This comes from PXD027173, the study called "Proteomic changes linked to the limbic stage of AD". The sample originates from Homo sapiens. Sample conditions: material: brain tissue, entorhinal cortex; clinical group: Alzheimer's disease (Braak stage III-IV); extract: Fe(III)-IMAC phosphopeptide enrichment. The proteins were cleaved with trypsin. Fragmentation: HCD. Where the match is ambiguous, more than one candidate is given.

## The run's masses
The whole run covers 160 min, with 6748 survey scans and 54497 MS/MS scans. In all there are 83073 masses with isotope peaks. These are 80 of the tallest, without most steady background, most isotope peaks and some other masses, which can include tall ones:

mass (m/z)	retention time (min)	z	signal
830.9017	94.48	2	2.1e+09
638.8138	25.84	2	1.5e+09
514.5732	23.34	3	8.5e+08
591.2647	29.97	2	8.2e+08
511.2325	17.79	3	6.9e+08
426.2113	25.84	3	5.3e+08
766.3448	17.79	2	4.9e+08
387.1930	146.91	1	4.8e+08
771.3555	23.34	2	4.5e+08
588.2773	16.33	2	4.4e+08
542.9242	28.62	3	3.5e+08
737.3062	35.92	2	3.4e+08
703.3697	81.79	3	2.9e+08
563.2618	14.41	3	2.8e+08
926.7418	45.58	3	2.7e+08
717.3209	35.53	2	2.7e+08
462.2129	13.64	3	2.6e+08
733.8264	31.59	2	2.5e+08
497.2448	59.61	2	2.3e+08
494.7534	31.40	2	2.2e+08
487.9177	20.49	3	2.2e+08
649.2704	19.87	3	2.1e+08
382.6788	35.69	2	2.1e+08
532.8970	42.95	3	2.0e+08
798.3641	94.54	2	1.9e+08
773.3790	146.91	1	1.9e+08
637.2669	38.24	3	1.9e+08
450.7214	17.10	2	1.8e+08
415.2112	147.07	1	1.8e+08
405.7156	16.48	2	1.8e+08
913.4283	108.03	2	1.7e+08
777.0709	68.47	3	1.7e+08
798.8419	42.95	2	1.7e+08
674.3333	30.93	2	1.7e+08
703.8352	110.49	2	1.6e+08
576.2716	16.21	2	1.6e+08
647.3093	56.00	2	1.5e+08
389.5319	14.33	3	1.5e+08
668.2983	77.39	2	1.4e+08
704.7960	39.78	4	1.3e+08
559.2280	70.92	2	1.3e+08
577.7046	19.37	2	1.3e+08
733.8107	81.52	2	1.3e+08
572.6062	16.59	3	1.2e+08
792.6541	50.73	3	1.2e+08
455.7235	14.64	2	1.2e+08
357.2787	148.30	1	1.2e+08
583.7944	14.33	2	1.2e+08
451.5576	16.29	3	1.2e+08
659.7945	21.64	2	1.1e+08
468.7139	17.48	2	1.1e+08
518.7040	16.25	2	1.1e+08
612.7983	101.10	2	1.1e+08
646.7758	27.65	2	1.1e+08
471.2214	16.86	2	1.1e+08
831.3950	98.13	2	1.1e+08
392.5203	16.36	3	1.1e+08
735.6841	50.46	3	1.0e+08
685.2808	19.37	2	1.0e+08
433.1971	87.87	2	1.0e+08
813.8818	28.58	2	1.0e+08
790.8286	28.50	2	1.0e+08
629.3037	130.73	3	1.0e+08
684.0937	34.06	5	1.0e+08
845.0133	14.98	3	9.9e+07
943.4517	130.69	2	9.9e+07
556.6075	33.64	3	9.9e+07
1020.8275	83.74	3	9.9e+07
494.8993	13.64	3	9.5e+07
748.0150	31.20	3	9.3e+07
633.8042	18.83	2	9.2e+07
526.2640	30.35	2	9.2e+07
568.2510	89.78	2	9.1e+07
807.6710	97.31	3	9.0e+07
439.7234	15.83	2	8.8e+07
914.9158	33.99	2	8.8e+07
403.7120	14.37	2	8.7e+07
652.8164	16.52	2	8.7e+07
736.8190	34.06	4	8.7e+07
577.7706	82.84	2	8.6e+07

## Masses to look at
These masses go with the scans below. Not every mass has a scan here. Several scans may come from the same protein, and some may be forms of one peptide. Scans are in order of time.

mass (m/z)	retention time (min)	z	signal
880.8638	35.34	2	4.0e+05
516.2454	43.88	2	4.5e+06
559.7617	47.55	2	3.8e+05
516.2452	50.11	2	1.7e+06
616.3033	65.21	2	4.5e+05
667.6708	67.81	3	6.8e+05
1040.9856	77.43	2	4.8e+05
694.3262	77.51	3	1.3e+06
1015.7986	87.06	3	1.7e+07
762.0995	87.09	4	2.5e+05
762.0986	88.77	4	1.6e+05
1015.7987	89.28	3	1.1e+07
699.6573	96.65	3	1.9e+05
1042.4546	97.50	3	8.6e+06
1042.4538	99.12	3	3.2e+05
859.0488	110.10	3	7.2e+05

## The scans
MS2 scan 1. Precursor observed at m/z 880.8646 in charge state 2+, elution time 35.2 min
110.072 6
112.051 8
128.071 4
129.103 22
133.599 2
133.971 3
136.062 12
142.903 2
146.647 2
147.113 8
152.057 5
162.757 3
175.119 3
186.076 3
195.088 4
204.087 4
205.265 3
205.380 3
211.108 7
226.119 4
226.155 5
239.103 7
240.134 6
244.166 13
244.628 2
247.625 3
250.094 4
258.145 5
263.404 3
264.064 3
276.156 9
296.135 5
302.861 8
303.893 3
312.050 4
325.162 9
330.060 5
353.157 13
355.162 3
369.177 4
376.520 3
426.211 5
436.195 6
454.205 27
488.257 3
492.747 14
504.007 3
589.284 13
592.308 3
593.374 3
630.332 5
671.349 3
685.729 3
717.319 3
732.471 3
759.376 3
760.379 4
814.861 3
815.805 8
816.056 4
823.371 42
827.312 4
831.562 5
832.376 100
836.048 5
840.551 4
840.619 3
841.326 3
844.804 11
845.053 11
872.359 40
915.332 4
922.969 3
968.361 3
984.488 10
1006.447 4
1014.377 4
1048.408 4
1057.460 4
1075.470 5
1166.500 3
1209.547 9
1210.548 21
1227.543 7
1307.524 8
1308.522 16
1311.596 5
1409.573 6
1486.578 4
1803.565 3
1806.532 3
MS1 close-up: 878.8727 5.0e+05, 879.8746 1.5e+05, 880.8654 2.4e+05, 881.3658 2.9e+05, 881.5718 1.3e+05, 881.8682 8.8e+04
Assigned peaks:
ion	m/z
y1	147.11
y2	276.16
y5	589.28
y10	1307.52
b4	353.16
b5	454.21
y1-H2O	129.10
y2-H2O	258.15
y10-H3PO4	1209.55
b5-H2O	436.20
a4	325.16
a5	426.21
precursor-NH3^2	872.36
internal-GHT	296.14
H immonium	110.07
Putative IDs: {"SAGHTPYYQS(ph)PTDEK": 0.70}
Protein: Microtubule-associated protein 1B (MAP1B, P46821), if the peptide is right

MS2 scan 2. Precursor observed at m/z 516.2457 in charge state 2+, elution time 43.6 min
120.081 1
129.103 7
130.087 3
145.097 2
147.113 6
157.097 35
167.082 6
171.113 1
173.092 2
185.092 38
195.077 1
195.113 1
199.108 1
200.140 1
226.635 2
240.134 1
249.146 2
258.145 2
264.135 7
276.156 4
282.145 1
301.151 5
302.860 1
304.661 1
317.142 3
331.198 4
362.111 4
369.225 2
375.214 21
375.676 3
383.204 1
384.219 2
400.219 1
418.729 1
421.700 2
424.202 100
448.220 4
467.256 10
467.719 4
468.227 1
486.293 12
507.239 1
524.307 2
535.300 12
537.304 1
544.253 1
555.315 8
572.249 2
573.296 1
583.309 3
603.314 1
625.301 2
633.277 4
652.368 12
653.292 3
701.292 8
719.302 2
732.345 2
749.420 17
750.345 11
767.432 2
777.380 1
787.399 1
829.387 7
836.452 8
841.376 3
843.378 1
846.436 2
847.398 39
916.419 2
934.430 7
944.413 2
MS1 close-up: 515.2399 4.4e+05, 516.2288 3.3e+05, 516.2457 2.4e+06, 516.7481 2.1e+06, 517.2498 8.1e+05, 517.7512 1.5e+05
Assigned peaks:
ion	m/z
y1	147.11
y2	276.16
y4	486.29
y5	653.29
y6	750.35
y6^2	375.68
y7	847.40
y7^2	424.20
y8	934.43
y8^2	467.72
b2	185.09
b3	282.15
y1-H2O	129.10
y1-NH3	130.09
y2-H2O	258.15
y5-H3PO4	555.32
y6-H3PO4	652.37
y7-H3PO4	749.42
y7-H2O	829.39
y7-H3PO4^2	375.21
y8-H3PO4	836.45
y8-H2O	916.42
y8-H3PO4^2	418.73
b2-H2O	167.08
b3-H2O	264.14
b5-H3PO4	448.22
b8-H3PO4	787.40
a2	157.10
precursor-H3PO4^2	467.26
precursor-H2O^2	507.24
internal-PP	195.11
internal-PPS(ph)	362.11
internal-PPS(ph)PL	572.25
internal-PPS(ph)PLE	701.29
Putative IDs: {"PSPPS(ph)PLEK": 0.99}
Protein: Microtubule-associated protein 1B (MAP1B, P46821)

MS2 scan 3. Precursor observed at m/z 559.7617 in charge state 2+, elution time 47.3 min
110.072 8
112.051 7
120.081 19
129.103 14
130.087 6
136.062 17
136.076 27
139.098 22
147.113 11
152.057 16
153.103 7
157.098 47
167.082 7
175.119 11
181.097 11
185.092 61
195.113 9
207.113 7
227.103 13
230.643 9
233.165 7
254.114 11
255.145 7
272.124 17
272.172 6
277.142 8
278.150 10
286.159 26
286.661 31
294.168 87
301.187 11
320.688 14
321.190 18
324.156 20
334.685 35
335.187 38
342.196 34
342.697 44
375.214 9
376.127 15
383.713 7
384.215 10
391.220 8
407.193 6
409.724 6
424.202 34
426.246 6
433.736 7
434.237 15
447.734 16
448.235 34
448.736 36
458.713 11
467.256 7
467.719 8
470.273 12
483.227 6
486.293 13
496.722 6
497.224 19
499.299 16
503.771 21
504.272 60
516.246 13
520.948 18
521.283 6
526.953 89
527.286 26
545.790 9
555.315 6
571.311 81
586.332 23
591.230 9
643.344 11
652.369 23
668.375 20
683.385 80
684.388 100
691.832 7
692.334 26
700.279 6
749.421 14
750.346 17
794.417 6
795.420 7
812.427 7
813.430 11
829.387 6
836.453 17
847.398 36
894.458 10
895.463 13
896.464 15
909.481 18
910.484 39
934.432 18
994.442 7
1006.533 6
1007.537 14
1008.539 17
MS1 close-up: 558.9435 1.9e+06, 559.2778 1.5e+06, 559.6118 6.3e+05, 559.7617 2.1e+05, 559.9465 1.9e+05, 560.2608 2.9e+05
Compared with scan 2, the neutral mass is about 87.03 Da heavier. Shared peaks include scan 2's y1, y4, y6, y7, y7^2, y8 and y8^2. Moved by the same mass: that scan's b2 to 272.12 (b3 here).
Assigned peaks:
ion	m/z
y1	147.11
y4	486.29
y6	750.35
y7	847.40
y7^2	424.20
y8	934.43
y8^2	467.72
y9^2	516.25
b2	185.09
b3	272.12
y1-H2O	129.10
y1-NH3	130.09
y5-H3PO4	555.32
y6-H3PO4	652.37
y7-H3PO4	749.42
y7-H2O	829.39
y7-H3PO4^2	375.21
y8-H3PO4	836.45
y8-H2O^2	458.71
y9-H3PO4^2	467.26
b2-H2O	167.08
b3-H2O	254.11
a2	157.10
Putative IDs: {"SPSPPS(ph)PLEK": 0.99}
Protein: Microtubule-associated protein 1B (MAP1B, P46821)

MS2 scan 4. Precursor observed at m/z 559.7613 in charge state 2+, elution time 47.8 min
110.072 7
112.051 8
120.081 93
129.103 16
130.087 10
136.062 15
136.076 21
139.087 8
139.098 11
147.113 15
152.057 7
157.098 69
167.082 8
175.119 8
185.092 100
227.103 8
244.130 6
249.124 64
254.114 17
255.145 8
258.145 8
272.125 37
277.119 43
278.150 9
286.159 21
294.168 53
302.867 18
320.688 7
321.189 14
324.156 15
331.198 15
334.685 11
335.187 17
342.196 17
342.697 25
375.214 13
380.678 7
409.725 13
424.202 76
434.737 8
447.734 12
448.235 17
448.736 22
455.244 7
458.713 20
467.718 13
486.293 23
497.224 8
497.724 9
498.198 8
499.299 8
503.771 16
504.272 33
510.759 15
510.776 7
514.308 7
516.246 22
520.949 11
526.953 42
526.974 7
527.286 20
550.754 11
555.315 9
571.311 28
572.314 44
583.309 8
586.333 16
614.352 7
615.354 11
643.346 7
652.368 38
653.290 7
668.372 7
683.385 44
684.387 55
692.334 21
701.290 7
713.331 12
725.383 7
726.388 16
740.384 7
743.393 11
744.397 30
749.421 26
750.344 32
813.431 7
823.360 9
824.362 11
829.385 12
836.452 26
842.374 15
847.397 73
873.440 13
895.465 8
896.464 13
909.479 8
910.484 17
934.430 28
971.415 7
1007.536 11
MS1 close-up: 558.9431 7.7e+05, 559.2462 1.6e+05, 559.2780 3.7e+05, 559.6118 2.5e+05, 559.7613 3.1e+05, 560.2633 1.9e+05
Same precursor as scan 3. The peaks in common include that scan's y1, y4, y6, y7, y7^2, y8, y8^2 and y9^2.
Assigned peaks:
ion	m/z
y1	147.11
y4	486.29
y5	653.29
y6	750.34
y7	847.40
y7^2	424.20
y8	934.43
y8^2	467.72
y9^2	516.25
b2	185.09
b3	272.13
y1-H2O	129.10
y1-NH3	130.09
y2-H2O	258.15
y5-H3PO4	555.32
y6-H3PO4	652.37
y7-H3PO4	749.42
y7-H2O	829.39
y7-H3PO4^2	375.21
y8-H3PO4	836.45
y8-H2O^2	458.71
b2-H2O	167.08
b3-H2O	254.11
a2	157.10
a3	244.13
precursor-H3PO4^2	510.78
precursor-H2O^2	550.75
internal-PPS(ph)PLE	701.29
Putative IDs: {"SPSPPS(ph)PLEK": 0.99}
Protein: Microtubule-associated protein 1B (MAP1B, P46821)

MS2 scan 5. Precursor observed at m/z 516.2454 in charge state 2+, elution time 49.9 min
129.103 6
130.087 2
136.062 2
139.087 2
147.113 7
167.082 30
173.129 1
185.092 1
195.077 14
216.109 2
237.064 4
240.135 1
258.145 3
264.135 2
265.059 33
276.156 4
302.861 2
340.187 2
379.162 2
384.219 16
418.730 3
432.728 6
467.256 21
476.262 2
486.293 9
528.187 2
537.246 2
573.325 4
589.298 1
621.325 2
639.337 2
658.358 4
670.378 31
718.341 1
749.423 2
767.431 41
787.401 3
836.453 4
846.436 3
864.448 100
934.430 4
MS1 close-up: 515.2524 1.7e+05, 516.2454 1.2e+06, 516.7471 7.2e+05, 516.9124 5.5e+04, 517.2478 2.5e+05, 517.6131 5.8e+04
Same precursor as scan 2, but 6 min later. A modification may sit on another residue here, which would move the fragments between the two sites. Recurring here: scan 2's y1, y2, y4 and y8.
Assigned peaks:
ion	m/z
y1	147.11
y2	276.16
y4	486.29
y5	573.33
y6	670.38
y7	767.43
y7^2	384.22
y8	934.43
b2	265.06
y1-H2O	129.10
y1-NH3	130.09
y2-H2O	258.15
y7-H2O	749.42
y8-H3PO4	836.45
y8-H3PO4^2	418.73
b2-H3PO4	167.08
b3-H3PO4	264.14
b5-H2O	528.19
b7-H3PO4	658.36
b8-H3PO4	787.40
a2	237.06
precursor-H3PO4^2	467.26
internal-PS	185.09
internal-PLE	340.19
internal-PPSPLE	621.33
Putative IDs: {"PS(ph)PPSPLEK": 0.99}
Protein: Microtubule-associated protein 1B (MAP1B, P46821)

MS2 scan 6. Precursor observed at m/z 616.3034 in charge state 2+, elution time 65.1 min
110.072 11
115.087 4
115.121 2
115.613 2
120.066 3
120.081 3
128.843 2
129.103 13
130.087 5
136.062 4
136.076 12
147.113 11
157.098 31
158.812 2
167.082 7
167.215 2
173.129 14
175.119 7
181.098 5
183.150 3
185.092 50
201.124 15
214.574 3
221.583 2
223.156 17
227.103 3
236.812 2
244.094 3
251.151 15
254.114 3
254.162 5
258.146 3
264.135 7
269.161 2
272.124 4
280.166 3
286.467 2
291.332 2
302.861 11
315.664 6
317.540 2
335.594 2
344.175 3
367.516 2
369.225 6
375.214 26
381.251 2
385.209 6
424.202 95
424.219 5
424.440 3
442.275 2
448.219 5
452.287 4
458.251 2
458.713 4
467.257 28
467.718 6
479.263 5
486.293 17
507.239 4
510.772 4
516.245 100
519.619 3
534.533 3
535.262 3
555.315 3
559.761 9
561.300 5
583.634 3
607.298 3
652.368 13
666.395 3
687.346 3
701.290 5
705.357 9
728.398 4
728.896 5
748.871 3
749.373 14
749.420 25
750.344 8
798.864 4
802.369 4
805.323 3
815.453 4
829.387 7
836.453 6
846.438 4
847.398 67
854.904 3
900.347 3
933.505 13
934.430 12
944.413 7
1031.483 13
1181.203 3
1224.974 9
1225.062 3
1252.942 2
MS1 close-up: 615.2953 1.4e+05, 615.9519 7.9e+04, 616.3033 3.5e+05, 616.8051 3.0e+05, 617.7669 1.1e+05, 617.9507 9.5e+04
Compared with scan 3, this peptide measures about 113.08 Da heavier. The peaks in common include that scan's y1, y4, y6, y7, y7^2, y8, y8^2 and y9^2. Shifted by that mass: scan 3's b3 to 385.21 (b4 here).
Assigned peaks:
ion	m/z
y1	147.11
y4	486.29
y6	750.34
y7	847.40
y7^2	424.20
y8	934.43
y8^2	467.72
y9	1031.48
y9^2	516.25
y10^2	559.76
b2	201.12
b4	385.21
y1-H2O	129.10
y1-NH3	130.09
y2-H2O	258.15
y5-H3PO4	555.32
y6-H3PO4	652.37
y7-H3PO4	749.42
y7-H2O	829.39
y7-H3PO4^2	375.21
y8-H3PO4	836.45
y8-H2O^2	458.71
y9-H3PO4	933.51
y9-H3PO4^2	467.26
y9-H2O^2	507.24
y10-H3PO4^2	510.77
b3-H2O	280.17
b6-H2O	561.30
a2	173.13
precursor-H2O^2	607.30
internal-SP-CO	157.10
internal-SP-H2O	167.08
internal-SP	185.09
internal-SPS-H2O	254.11
internal-SPS	272.12
internal-PPS(ph)PLE	701.29
Putative IDs: {"LSPSPPS(ph)PLEK": 0.99}
Protein: Microtubule-associated protein 1B (MAP1B, P46821)

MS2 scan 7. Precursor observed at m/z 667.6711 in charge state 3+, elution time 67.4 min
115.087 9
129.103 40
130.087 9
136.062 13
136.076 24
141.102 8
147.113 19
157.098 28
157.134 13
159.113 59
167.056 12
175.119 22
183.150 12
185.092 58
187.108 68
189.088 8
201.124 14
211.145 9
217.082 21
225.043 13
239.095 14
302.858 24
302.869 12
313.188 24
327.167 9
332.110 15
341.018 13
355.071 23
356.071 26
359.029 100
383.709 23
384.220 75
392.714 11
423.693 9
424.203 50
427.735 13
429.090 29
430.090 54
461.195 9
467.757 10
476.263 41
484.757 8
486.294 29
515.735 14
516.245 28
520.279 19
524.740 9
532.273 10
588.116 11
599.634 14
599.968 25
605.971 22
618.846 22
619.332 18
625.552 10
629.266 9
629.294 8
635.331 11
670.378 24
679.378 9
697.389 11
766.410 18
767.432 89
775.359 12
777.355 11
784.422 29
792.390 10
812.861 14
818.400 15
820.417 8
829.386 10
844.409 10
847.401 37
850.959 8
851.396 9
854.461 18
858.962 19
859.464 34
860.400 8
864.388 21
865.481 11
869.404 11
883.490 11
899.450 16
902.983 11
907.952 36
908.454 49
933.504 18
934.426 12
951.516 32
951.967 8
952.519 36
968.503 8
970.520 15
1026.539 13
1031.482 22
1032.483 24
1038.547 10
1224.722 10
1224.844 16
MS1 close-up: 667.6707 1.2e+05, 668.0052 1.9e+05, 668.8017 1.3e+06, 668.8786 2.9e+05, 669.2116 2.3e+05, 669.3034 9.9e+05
Assigned peaks:
ion	m/z
y1	147.11
y4	486.29
y6	670.38
y7	767.43
y7^2	384.22
y8	854.46
y8^2	427.74
y9	951.52
y9^2	476.26
y10	1038.55
y17^2	907.95
b2	187.11
y1-H2O	129.10
y1-NH3	130.09
y9-H2O	933.50
y17-H3PO4^2	858.96
b9-H3PO4	865.48
b10-H3PO4	952.52
b10-H2O	1032.48
a2	159.11
internal-PSK	313.19
y17-H3PO4^2 iso1	859.46
y17^2 iso1	908.45
Putative IDs: {"VSPSKS(ph)PSLSPSPPSPLEK": 0.45, "VSPSKSPS(ph)LSPSPPSPLEK": 0.35, "VSPSKSPSLS(ph)PSPPSPLEK": 0.05}
The site of the modification is ambiguous.
Protein: Microtubule-associated protein 1B (MAP1B, P46821)

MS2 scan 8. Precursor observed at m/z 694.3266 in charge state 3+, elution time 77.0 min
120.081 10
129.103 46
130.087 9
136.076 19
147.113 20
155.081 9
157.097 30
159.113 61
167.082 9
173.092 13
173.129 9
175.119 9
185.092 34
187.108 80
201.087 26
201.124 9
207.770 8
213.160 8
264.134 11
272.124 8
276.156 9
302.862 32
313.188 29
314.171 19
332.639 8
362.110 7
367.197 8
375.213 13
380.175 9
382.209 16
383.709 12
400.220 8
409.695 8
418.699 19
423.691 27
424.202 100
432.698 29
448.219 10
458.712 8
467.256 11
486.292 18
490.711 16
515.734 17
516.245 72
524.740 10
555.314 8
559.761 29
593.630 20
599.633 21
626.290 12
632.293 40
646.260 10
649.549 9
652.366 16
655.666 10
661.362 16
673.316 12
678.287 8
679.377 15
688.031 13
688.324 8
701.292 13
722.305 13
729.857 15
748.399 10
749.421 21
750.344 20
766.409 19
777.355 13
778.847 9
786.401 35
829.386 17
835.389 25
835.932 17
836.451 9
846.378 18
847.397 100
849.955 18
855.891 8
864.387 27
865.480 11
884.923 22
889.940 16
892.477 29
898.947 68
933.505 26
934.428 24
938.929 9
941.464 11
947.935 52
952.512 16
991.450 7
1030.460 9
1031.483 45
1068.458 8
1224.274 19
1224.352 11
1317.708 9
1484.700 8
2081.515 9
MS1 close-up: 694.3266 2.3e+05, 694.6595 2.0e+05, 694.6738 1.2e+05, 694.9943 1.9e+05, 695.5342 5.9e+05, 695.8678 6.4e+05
Against scan 6, this peptide measures about 849.37 Da heavier. The peaks in common include scan 6's y4, y6, y7, y7^2, y8, y9, y9^2 and y10^2.
Assigned peaks:
ion	m/z
y1	147.11
y2	276.16
y4	486.29
y6	750.34
y7	847.40
y7^2	424.20
y8	934.43
y9	1031.48
y9^2	516.25
y10^2	559.76
y15^2	855.89
y17^2	947.94
y17^3	632.29
y18^2	991.45
b2	187.11
y1-H2O	129.10
y1-NH3	130.09
y5-H3PO4	555.31
y6-H3PO4	652.37
y7-H3PO4	749.42
y7-H2O	829.39
y7-H3PO4^2	375.21
y8-H3PO4	836.45
y8-H2O^2	458.71
y9-H3PO4	933.51
y9-H3PO4^2	467.26
y13-H3PO4	1317.71
y14-H3PO4	1484.70
y17-H3PO4^2	898.95
y17-H2O^2	938.93
b9-H3PO4	865.48
b10-H3PO4	952.51
a2	159.11
precursor-H2O^3	688.32
internal-SP-CO	157.10
internal-SP-H2O	167.08
internal-SL-CO	173.13
internal-SP	185.09
internal-SL	201.12
internal-SPS	272.12
internal-PSK	313.19
internal-PPS(ph)	362.11
internal-SPSK	400.22
internal-PPS(ph)PLE	701.29
Putative IDs: {"VSPSKS(ph)PSLSPSPPS(ph)PLEK": 0.85, "VSPSKSPS(ph)LSPSPPS(ph)PLEK": 0.15}
The site of the modification is ambiguous.
Protein: Microtubule-associated protein 1B (MAP1B, P46821)

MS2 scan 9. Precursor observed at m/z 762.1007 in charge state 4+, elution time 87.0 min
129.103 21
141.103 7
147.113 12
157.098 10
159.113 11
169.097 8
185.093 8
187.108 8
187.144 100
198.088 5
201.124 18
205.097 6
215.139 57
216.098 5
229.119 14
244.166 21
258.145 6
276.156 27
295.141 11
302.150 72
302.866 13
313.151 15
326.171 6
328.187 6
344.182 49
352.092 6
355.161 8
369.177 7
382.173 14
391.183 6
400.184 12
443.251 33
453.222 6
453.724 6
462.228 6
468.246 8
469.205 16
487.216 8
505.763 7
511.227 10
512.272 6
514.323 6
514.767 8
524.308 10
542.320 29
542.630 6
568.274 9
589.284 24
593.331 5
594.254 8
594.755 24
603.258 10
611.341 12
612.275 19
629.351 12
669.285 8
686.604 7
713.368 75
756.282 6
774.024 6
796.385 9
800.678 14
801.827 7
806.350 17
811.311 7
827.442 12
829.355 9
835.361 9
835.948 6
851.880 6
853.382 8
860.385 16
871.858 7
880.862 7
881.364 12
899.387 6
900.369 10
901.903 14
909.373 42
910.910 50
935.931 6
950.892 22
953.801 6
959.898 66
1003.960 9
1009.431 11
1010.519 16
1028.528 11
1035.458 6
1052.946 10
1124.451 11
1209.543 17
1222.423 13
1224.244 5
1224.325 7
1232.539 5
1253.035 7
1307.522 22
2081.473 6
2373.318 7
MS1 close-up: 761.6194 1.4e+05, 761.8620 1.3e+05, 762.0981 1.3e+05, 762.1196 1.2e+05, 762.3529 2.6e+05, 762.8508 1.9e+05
Assigned peaks:
ion	m/z
y1	147.11
y2	276.16
y3	391.18
y5	589.28
y6	756.28
y10	1307.52
y13^2	801.83
y15^2	880.86
y16^2	909.37
y17^2	959.90
y18^2	1009.43
y19^2	1052.95
y22^3	806.35
y23^3	835.36
b2	215.14
b3	344.18
b4	443.25
b5	542.32
b6	629.35
b10	1028.53
y1-H2O	129.10
y2-H2O	258.15
y10-H3PO4	1209.54
y15-H2O^2	871.86
y16-H3PO4^2	860.39
y16-H2O^2	900.37
y17-H3PO4^2	910.91
y17-H2O^2	950.89
y19-H3PO4^2	1003.96
b3-H2O	326.17
b5-H2O	524.31
b6-H2O	611.34
b10-H2O	1010.52
a2	187.14
a5	514.32
internal-SP-CO	157.10
internal-VS-CO	159.11
internal-VS-H2O	169.10
internal-SP	185.09
internal-VS	187.11
internal-SQ-H2O	198.09
internal-VT	201.12
internal-SQ	216.10
internal-EV	229.12
internal-PSQ-H2O	295.14
internal-PSQ	313.15
internal-EVV	328.19
internal-SPSQ	400.18
y15^2 iso1	881.36
Putative IDs: {"TLEVVSPSQSVTGSAGHTPYYQS(ph)PTDEK": 0.99}
Protein: Microtubule-associated protein 1B (MAP1B, P46821)

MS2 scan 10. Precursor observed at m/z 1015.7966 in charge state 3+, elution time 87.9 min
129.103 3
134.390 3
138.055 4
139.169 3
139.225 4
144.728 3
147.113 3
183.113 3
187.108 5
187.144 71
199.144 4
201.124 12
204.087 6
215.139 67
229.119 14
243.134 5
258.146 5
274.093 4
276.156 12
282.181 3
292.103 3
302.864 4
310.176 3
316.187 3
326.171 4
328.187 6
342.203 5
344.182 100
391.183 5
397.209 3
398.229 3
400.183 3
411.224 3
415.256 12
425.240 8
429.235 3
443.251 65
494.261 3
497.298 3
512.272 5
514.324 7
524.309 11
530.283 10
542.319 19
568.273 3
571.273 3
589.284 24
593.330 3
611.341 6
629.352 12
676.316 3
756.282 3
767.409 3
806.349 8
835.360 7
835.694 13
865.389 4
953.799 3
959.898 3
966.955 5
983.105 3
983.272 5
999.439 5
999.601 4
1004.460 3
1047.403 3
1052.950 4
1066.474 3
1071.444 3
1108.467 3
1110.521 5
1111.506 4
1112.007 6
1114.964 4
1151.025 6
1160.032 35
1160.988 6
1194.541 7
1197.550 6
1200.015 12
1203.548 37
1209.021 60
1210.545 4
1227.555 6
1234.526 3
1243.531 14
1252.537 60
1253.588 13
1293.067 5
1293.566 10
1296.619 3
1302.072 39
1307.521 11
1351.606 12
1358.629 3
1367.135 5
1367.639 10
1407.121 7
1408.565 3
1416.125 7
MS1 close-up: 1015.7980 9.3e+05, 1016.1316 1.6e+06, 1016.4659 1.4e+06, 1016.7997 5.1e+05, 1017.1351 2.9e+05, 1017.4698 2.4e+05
Same neutral mass as scan 9, in a different charge state. The peaks in common include that scan's y1, y2, y3, y5, y6, y10, y17^2 and y19^2.
Assigned peaks:
ion	m/z
y1	147.11
y2	276.16
y3	391.18
y5	589.28
y6	756.28
y8	1047.40
y10	1307.52
y11	1408.57
y17^2	959.90
y19^2	1052.95
y22^2	1209.02
y23^2	1252.54
y24^2	1302.07
y25^2	1351.61
y26^2	1416.13
b2	215.14
b3	344.18
b4	443.25
b5	542.32
b6	629.35
y1-H2O	129.10
y2-H2O	258.15
y5-H2O	571.27
y20-NH3^2	1108.47
y21-H3PO4^2	1111.51
y22-H3PO4^2	1160.03
y22-H2O^2	1200.02
y23-H3PO4^2	1203.55
y23-H2O^2	1243.53
y24-H2O^2	1293.07
y24-NH3^2	1293.57
y26-H3PO4^2	1367.14
y26-H2O^2	1407.12
b3-H2O	326.17
b4-H2O	425.24
b5-H2O	524.31
b6-H2O	611.34
a2	187.14
a3	316.19
a4	415.26
a5	514.32
internal-VT-H2O	183.11
internal-VS	187.11
internal-VV	199.14
internal-VT	201.12
internal-EV	229.12
internal-LE	243.13
internal-EVV-H2O	310.18
internal-EVV	328.19
internal-LEV	342.20
internal-SPSQ	400.18
y21-H3PO4^2 iso1	1112.01
y26-H3PO4^2 iso1	1367.64
Putative IDs: {"TLEVVSPSQSVTGSAGHTPYYQS(ph)PTDEK": 0.95}
Protein: Microtubule-associated protein 1B (MAP1B, P46821)

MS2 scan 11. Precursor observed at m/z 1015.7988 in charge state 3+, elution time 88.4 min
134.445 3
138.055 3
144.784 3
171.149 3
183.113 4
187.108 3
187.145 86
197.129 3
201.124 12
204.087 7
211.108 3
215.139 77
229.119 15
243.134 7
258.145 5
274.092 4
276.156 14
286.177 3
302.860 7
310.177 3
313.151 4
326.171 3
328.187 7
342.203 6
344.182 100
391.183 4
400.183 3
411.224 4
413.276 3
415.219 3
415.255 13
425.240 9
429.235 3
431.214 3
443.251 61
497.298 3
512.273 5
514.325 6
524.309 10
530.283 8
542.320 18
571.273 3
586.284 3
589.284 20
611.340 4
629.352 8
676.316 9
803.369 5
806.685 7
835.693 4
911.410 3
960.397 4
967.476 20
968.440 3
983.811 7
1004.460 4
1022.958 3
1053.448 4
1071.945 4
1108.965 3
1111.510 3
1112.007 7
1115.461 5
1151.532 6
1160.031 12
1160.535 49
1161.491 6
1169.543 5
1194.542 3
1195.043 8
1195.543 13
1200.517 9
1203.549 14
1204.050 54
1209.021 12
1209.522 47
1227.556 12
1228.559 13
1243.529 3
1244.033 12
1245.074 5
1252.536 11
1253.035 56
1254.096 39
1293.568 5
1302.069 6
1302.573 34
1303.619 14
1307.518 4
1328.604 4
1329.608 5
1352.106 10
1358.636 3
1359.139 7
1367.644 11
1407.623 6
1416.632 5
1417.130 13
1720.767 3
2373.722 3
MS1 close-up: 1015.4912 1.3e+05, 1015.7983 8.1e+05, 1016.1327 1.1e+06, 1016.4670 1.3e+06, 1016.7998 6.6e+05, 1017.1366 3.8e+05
Assigned peaks:
ion	m/z
y2	276.16
y3	391.18
y5	589.28
y6	676.32
y10	1227.56
y11	1328.60
y22^2	1209.02
y23^2	1252.54
y24^2	1302.07
b2	215.14
b3	344.18
b4	443.25
b5	542.32
b6	629.35
y2-H2O	258.15
y5-H2O	571.27
y21-H3PO4^2	1111.51
y22-H3PO4^2	1160.03
y22-NH3^2	1200.52
y23-H3PO4^2	1203.55
y23-H2O^2	1243.53
y23-NH3^2	1244.03
y24-NH3^2	1293.57
y26-NH3^2	1407.62
b2-H2O	197.13
b3-H2O	326.17
b4-H2O	425.24
b5-H2O	524.31
b6-H2O	611.34
a2	187.15
a4	415.26
a5	514.33
internal-VT-H2O	183.11
internal-VS	187.11
internal-VT	201.12
internal-EV-H2O	211.11
internal-EV	229.12
internal-LE	243.13
internal-VVS	286.18
internal-EVV-H2O	310.18
internal-PSQ	313.15
internal-EVV	328.19
internal-LEV	342.20
internal-SPSQ	400.18
internal-EVVS	415.22
y21-H3PO4^2 iso1	1112.01
y10 iso1	1228.56
y11 iso1	1329.61
Putative IDs: {"TLEVVSPSQSVTGS(ph)AGHTPYYQSPTDEK": 0.35, "TLEVVSPSQS(ph)VTGSAGHTPYYQSPTDEK": 0.20, "TLEVVSPSQSVT(ph)GSAGHTPYYQSPTDEK": 0.15, "TLEVVSPS(ph)QSVTGSAGHTPYYQSPTDEK": 0.15}
The site of the modification is ambiguous.
Protein: Microtubule-associated protein 1B (MAP1B, P46821)

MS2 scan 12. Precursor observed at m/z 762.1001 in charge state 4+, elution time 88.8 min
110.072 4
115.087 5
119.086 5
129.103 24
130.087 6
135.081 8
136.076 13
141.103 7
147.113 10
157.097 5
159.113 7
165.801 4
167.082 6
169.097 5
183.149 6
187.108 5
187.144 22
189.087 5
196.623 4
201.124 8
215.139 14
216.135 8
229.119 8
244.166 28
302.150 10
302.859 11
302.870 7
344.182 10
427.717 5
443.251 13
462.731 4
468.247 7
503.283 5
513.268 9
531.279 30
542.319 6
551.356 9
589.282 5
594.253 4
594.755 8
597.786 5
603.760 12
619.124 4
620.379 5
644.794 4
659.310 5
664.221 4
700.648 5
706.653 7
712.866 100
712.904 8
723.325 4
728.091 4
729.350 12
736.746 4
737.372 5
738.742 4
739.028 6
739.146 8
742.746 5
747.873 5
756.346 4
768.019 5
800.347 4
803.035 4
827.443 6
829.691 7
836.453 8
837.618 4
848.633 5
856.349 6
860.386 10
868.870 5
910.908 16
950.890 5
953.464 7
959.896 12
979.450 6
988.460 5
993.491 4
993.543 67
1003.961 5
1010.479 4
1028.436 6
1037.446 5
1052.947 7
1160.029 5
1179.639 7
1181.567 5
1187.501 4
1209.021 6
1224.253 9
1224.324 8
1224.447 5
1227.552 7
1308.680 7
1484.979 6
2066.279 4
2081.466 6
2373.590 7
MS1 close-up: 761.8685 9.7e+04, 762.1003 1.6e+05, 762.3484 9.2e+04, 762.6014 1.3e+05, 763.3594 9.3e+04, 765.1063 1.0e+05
Same precursor as scan 9, but 2 min later. A modification may sit on another residue here, which would move the fragments between the two sites. Recurring here: scan 9's b2, b3, b4, b5, y1, y5, y17^2 and y19^2.
Assigned peaks:
ion	m/z
y1	147.11
y5	589.28
y10	1227.55
y17^2	959.90
y19^2	1052.95
y22^2	1209.02
b2	215.14
b3	344.18
b4	443.25
b5	542.32
y1-H2O	129.10
y1-NH3	130.09
y16-H3PO4^2	860.39
y17-H3PO4^2	910.91
y17-H2O^2	950.89
y19-H3PO4^2	1003.96
y22-H3PO4^2	1160.03
a2	187.14
H immonium	110.07
Y immonium	136.08
Putative IDs: {"TLEVVSPSQSVTGSAGHT(ph)PYYQSPTDEK": 0.50, "TLEVVSPSQSVTGS(ph)AGHTPYYQSPTDEK": 0.30, "TLEVVSPSQSVTGSAGHTPYYQS(ph)PTDEK": 0.05}
The site of the modification is ambiguous.
Protein: Microtubule-associated protein 1B (MAP1B, P46821)

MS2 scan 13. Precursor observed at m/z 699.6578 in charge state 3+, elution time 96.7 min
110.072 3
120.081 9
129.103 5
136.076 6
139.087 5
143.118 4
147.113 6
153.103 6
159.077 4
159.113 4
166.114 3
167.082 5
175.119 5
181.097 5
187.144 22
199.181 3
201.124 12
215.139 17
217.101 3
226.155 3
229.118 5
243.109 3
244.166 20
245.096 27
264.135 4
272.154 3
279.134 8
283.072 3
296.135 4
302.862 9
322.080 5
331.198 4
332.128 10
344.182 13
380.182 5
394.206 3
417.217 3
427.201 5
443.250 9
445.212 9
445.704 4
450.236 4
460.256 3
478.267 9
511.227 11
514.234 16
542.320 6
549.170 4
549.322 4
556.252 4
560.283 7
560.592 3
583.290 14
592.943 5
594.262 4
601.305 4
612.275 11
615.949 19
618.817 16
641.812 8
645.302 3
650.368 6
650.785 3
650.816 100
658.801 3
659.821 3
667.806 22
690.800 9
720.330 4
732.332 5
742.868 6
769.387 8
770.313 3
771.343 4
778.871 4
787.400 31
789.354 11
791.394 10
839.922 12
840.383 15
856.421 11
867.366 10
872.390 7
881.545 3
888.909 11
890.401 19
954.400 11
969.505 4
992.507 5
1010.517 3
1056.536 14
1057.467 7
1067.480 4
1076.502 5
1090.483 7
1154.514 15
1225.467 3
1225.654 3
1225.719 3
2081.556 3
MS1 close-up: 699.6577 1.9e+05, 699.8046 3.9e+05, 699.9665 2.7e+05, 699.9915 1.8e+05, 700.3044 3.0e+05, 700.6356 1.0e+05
Compared with scan 10, this peptide measures about 948.42 Da lighter. The peaks in common include scan 10's b2, b3, b4 and b5.
Assigned peaks:
ion	m/z
y2	279.13
y3	380.18
y6	645.30
y7	732.33
y8	789.35
y9	890.40
y9^2	445.70
y11	1076.50
b2	215.14
b3	344.18
b4	443.25
b5	542.32
y5-H2O	556.25
y8-H2O	771.34
y9-H2O	872.39
y16-H3PO4^2	778.87
b10-H3PO4	1010.52
b10-H2O	1090.48
a2	187.14
H immonium	110.07
Y immonium	136.08
Putative IDs: {"TLEVVS(ph)PSQSVTGSAGHTPY": 0.85, "TLEVVSPS(ph)QSVTGSAGHTPY": 0.10}
The site of the modification is ambiguous.
Protein: Microtubule-associated protein 1B (MAP1B, P46821)

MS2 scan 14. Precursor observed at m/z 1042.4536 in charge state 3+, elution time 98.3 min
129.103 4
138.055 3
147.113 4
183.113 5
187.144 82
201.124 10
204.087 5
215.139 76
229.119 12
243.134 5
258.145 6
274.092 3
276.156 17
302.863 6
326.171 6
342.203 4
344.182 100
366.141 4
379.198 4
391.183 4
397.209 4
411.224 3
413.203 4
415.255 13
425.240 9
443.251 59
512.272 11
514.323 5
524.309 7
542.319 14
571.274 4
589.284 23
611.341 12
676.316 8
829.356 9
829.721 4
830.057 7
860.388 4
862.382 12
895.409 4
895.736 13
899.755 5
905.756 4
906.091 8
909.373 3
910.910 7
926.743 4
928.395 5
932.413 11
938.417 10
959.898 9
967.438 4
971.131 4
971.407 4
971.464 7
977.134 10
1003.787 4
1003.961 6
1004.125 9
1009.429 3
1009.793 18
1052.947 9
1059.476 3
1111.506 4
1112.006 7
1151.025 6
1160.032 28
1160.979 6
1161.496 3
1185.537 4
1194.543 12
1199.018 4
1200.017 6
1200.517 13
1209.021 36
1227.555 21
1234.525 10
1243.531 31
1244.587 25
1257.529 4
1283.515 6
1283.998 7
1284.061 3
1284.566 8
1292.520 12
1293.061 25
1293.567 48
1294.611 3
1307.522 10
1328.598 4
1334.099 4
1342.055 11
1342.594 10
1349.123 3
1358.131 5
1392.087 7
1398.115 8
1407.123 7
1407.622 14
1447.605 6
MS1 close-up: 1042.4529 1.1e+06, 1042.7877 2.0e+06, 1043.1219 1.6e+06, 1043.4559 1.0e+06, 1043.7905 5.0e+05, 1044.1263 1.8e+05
Relative to scan 9, this peptide measures about 79.97 Da heavier. The peaks in common include that scan's y1, y2, y3, y5, y16^2, y17^2, y18^2 and y19^2.
Assigned peaks:
ion	m/z
y1	147.11
y2	276.16
y3	391.18
y5	589.28
y6	676.32
y8	967.44
y10	1227.56
y11	1328.60
y16^2	909.37
y17^2	959.90
y18^2	1009.43
y19^2	1052.95
y22^2	1209.02
y23^2	1292.52
y24^2	1342.06
b2	215.14
b3	344.18
b4	443.25
b5	542.32
b21^2	1161.50
y1-H2O	129.10
y2-H2O	258.15
y5-H2O	571.27
y16-H3PO4^2	860.39
y17-H3PO4^2	910.91
y19-H3PO4^2	1003.96
y21-H3PO4^2	1111.51
y22-H3PO4^2	1160.03
y22-H2O^2	1200.02
y22-NH3^2	1200.52
y23-H3PO4^2	1243.53
y23-H2O^2	1283.52
y23-NH3^2	1284.00
y24-H3PO4^2	1293.06
y25-H3PO4^2	1342.59
y26-H3PO4^2	1407.12
y26-NH3^2	1447.61
b3-H2O	326.17
b4-H2O	425.24
b5-H2O	524.31
b6-H3PO4	611.34
a2	187.14
a4	415.26
a5	514.32
precursor-H3PO4^3	1009.79
internal-VT-H2O	183.11
internal-VT	201.12
internal-EV	229.12
internal-LE	243.13
internal-LEV	342.20
internal-VVS(ph)	366.14
y21-H3PO4^2 iso1	1112.01
y24-H3PO4^2 iso1	1293.57
y26-H3PO4^2 iso1	1407.62
Putative IDs: {"TLEVVS(ph)PSQSVTGS(ph)AGHTPYYQSPTDEK": 0.90, "TLEVVS(ph)PSQSVTGSAGHT(ph)PYYQSPTDEK": 0.10}
The site of the modification is ambiguous.
Protein: Microtubule-associated protein 1B (MAP1B, P46821)

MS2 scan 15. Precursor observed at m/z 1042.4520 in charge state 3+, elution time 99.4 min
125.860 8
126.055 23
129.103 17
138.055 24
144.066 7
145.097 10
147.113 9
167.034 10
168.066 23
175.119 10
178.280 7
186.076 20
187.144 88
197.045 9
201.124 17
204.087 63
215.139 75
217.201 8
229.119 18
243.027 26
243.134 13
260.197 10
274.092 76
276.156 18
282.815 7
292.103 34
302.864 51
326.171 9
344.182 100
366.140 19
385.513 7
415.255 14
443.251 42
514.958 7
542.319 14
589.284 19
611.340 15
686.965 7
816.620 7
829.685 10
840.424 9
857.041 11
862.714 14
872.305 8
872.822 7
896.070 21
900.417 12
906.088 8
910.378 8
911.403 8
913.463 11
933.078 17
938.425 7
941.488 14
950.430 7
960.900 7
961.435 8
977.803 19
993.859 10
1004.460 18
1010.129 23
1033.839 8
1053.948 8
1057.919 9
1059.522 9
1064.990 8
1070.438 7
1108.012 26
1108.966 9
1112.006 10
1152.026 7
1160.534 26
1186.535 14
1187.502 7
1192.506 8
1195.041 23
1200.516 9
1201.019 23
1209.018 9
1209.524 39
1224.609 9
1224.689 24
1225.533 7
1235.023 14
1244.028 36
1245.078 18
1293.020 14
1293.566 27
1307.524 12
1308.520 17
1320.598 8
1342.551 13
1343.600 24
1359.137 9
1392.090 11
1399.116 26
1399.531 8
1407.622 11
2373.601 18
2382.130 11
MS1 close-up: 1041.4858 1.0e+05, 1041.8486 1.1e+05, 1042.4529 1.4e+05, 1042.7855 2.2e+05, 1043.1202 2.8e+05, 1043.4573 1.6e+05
Assigned peaks:
ion	m/z
y1	147.11
y2	276.16
y5	589.28
y10	1307.52
b2	215.14
b3	344.18
b4	443.25
b5	542.32
b9	941.49
y1-H2O	129.10
b3-H2O	326.17
b6-H2O	611.34
a2	187.14
a4	415.26
y10 iso1	1308.52
Putative IDs: {"TLEVVSPSQSVTGSAGHT(ph)PYYQS(ph)PTDEK": 0.35, "TLEVVS(ph)PSQSVTGSAGHTPYYQS(ph)PTDEK": 0.25, "TLEVVS(ph)PSQSVTGSAGHTPYY(ph)QSPTDEK": 0.05, "TLEVVS(ph)PSQSVTGSAGHTPY(ph)YQSPTDEK": 0.05}
The site of the modification is ambiguous.
Protein: Microtubule-associated protein 1B (MAP1B, P46821), if the peptide is right

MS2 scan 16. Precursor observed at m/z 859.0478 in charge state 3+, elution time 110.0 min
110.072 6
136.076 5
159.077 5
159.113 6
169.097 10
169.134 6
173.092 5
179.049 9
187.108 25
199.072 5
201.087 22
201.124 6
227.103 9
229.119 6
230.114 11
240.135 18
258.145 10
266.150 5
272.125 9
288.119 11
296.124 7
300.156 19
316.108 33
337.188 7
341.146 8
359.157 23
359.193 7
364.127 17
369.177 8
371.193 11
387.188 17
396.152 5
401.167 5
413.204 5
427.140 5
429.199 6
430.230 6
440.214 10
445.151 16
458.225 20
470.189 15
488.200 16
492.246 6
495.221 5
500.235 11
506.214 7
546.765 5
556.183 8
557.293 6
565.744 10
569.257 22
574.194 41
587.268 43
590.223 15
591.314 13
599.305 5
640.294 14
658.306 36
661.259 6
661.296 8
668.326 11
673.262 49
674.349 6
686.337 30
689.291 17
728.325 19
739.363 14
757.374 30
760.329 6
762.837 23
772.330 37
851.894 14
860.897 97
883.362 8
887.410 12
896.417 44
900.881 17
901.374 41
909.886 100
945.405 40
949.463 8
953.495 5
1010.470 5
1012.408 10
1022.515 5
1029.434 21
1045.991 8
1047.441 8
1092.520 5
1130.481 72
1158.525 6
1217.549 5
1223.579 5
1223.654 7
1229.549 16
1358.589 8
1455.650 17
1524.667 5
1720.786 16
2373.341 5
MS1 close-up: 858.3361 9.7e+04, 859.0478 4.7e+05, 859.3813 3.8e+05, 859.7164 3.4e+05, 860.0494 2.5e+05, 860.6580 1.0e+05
Assigned peaks:
ion	m/z
y1	179.05
y2	316.11
y3	445.15
y4	574.19
y5	673.26
y6	772.33
y7	901.37
y8	1029.43
y9	1130.48
y9^2	565.74
y10	1229.55
y11	1358.59
y12	1455.65
y12^2	728.33
y15^2	909.89
y16^2	945.41
b2	187.11
b3	258.15
b4	387.19
b5	458.23
b6	587.27
b7	686.34
b8	757.37
b10	953.50
b12	1217.55
y3-H2O	427.14
y4-H2O	556.18
y7-H2O	883.36
y8-NH3	1012.41
y8-H2O^2	506.21
y13-H3PO4	1524.67
y13-H3PO4^2	762.84
y15-H3PO4	1720.79
y15-H3PO4^2	860.90
y15-H2O^2	900.88
y16-H3PO4^2	896.42
y18-H3PO4^2	1010.47
y19-H3PO4^2	1045.99
b2-H2O	169.10
b3-H2O	240.14
b4-H2O	369.18
b5-H2O	440.21
b6-H2O	569.26
b7-H2O	668.33
b8-H2O	739.36
b11-H3PO4	1022.52
a2	159.11
a4	359.19
a5	430.23
internal-SA	159.08
internal-AE-CO	173.09
internal-AE	201.09
internal-VT	201.12
internal-PE	227.10
internal-EV	229.12
internal-TQ	230.11
internal-AEA	272.13
internal-SAE	288.12
internal-AEV	300.16
internal-TQE-H2O	341.15
internal-TQE	359.16
internal-PVS(ph)	364.13
internal-AEVA	371.19
internal-EEH	396.15
internal-AEAE	401.17
internal-EAEV	429.20
internal-VEEH	495.22
internal-PVS(ph)PE	590.22
internal-PVS(ph)PEV	689.29
H immonium	110.07
Putative IDs: {"VSAEAEVAPVS(ph)PEVTQEVVEEHC(cam)": 0.99}
Protein: Microtubule-associated protein 1B (MAP1B, P46821)

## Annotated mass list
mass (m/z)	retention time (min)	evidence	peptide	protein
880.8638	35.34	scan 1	SAGHTPYYQS(ph)PTDEK (uncertain)	MAP1B, if the peptide is right
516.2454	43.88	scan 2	PSPPS(ph)PLEK	MAP1B
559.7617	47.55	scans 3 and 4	SPSPPS(ph)PLEK	MAP1B
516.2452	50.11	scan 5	PS(ph)PPSPLEK	MAP1B
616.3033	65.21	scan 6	LSPSPPS(ph)PLEK	MAP1B
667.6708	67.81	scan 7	VSPSKS(ph)PSLSPSPPSPLEK (site uncertain)	MAP1B
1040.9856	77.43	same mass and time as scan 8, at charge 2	VSPSKS(ph)PSLSPSPPS(ph)PLEK (site uncertain)	MAP1B
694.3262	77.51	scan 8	VSPSKS(ph)PSLSPSPPS(ph)PLEK (site uncertain)	MAP1B
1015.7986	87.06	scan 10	TLEVVSPSQSVTGSAGHTPYYQS(ph)PTDEK	MAP1B
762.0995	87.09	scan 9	TLEVVSPSQSVTGSAGHTPYYQS(ph)PTDEK	MAP1B
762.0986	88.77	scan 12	TLEVVSPSQSVTGSAGHT(ph)PYYQSPTDEK (site uncertain)	MAP1B
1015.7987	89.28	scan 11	TLEVVSPSQSVTGS(ph)AGHTPYYQSPTDEK (site uncertain)	MAP1B
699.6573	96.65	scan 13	TLEVVS(ph)PSQSVTGSAGHTPY (site uncertain)	MAP1B
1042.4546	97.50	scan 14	TLEVVS(ph)PSQSVTGS(ph)AGHTPYYQSPTDEK (site uncertain)	MAP1B
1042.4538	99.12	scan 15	TLEVVSPSQSVTGSAGHT(ph)PYYQS(ph)PTDEK (only a guess)	MAP1B, if the peptide is right
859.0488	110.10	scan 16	VSAEAEVAPVS(ph)PEVTQEVVEEHC(cam)	MAP1B

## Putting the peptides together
- Scans 2, 3, 4, 5, 6, 7, 8, 9, 10, 11, 12, 13, 14 and 16: 7 peptides of Microtubule-associated protein 1B (MAP1B, P46821). These scans cover residues 1251-1269, 1288-1310 and 1317-1344 of its 2468 residues. Scans 1 and 15 may belong here too.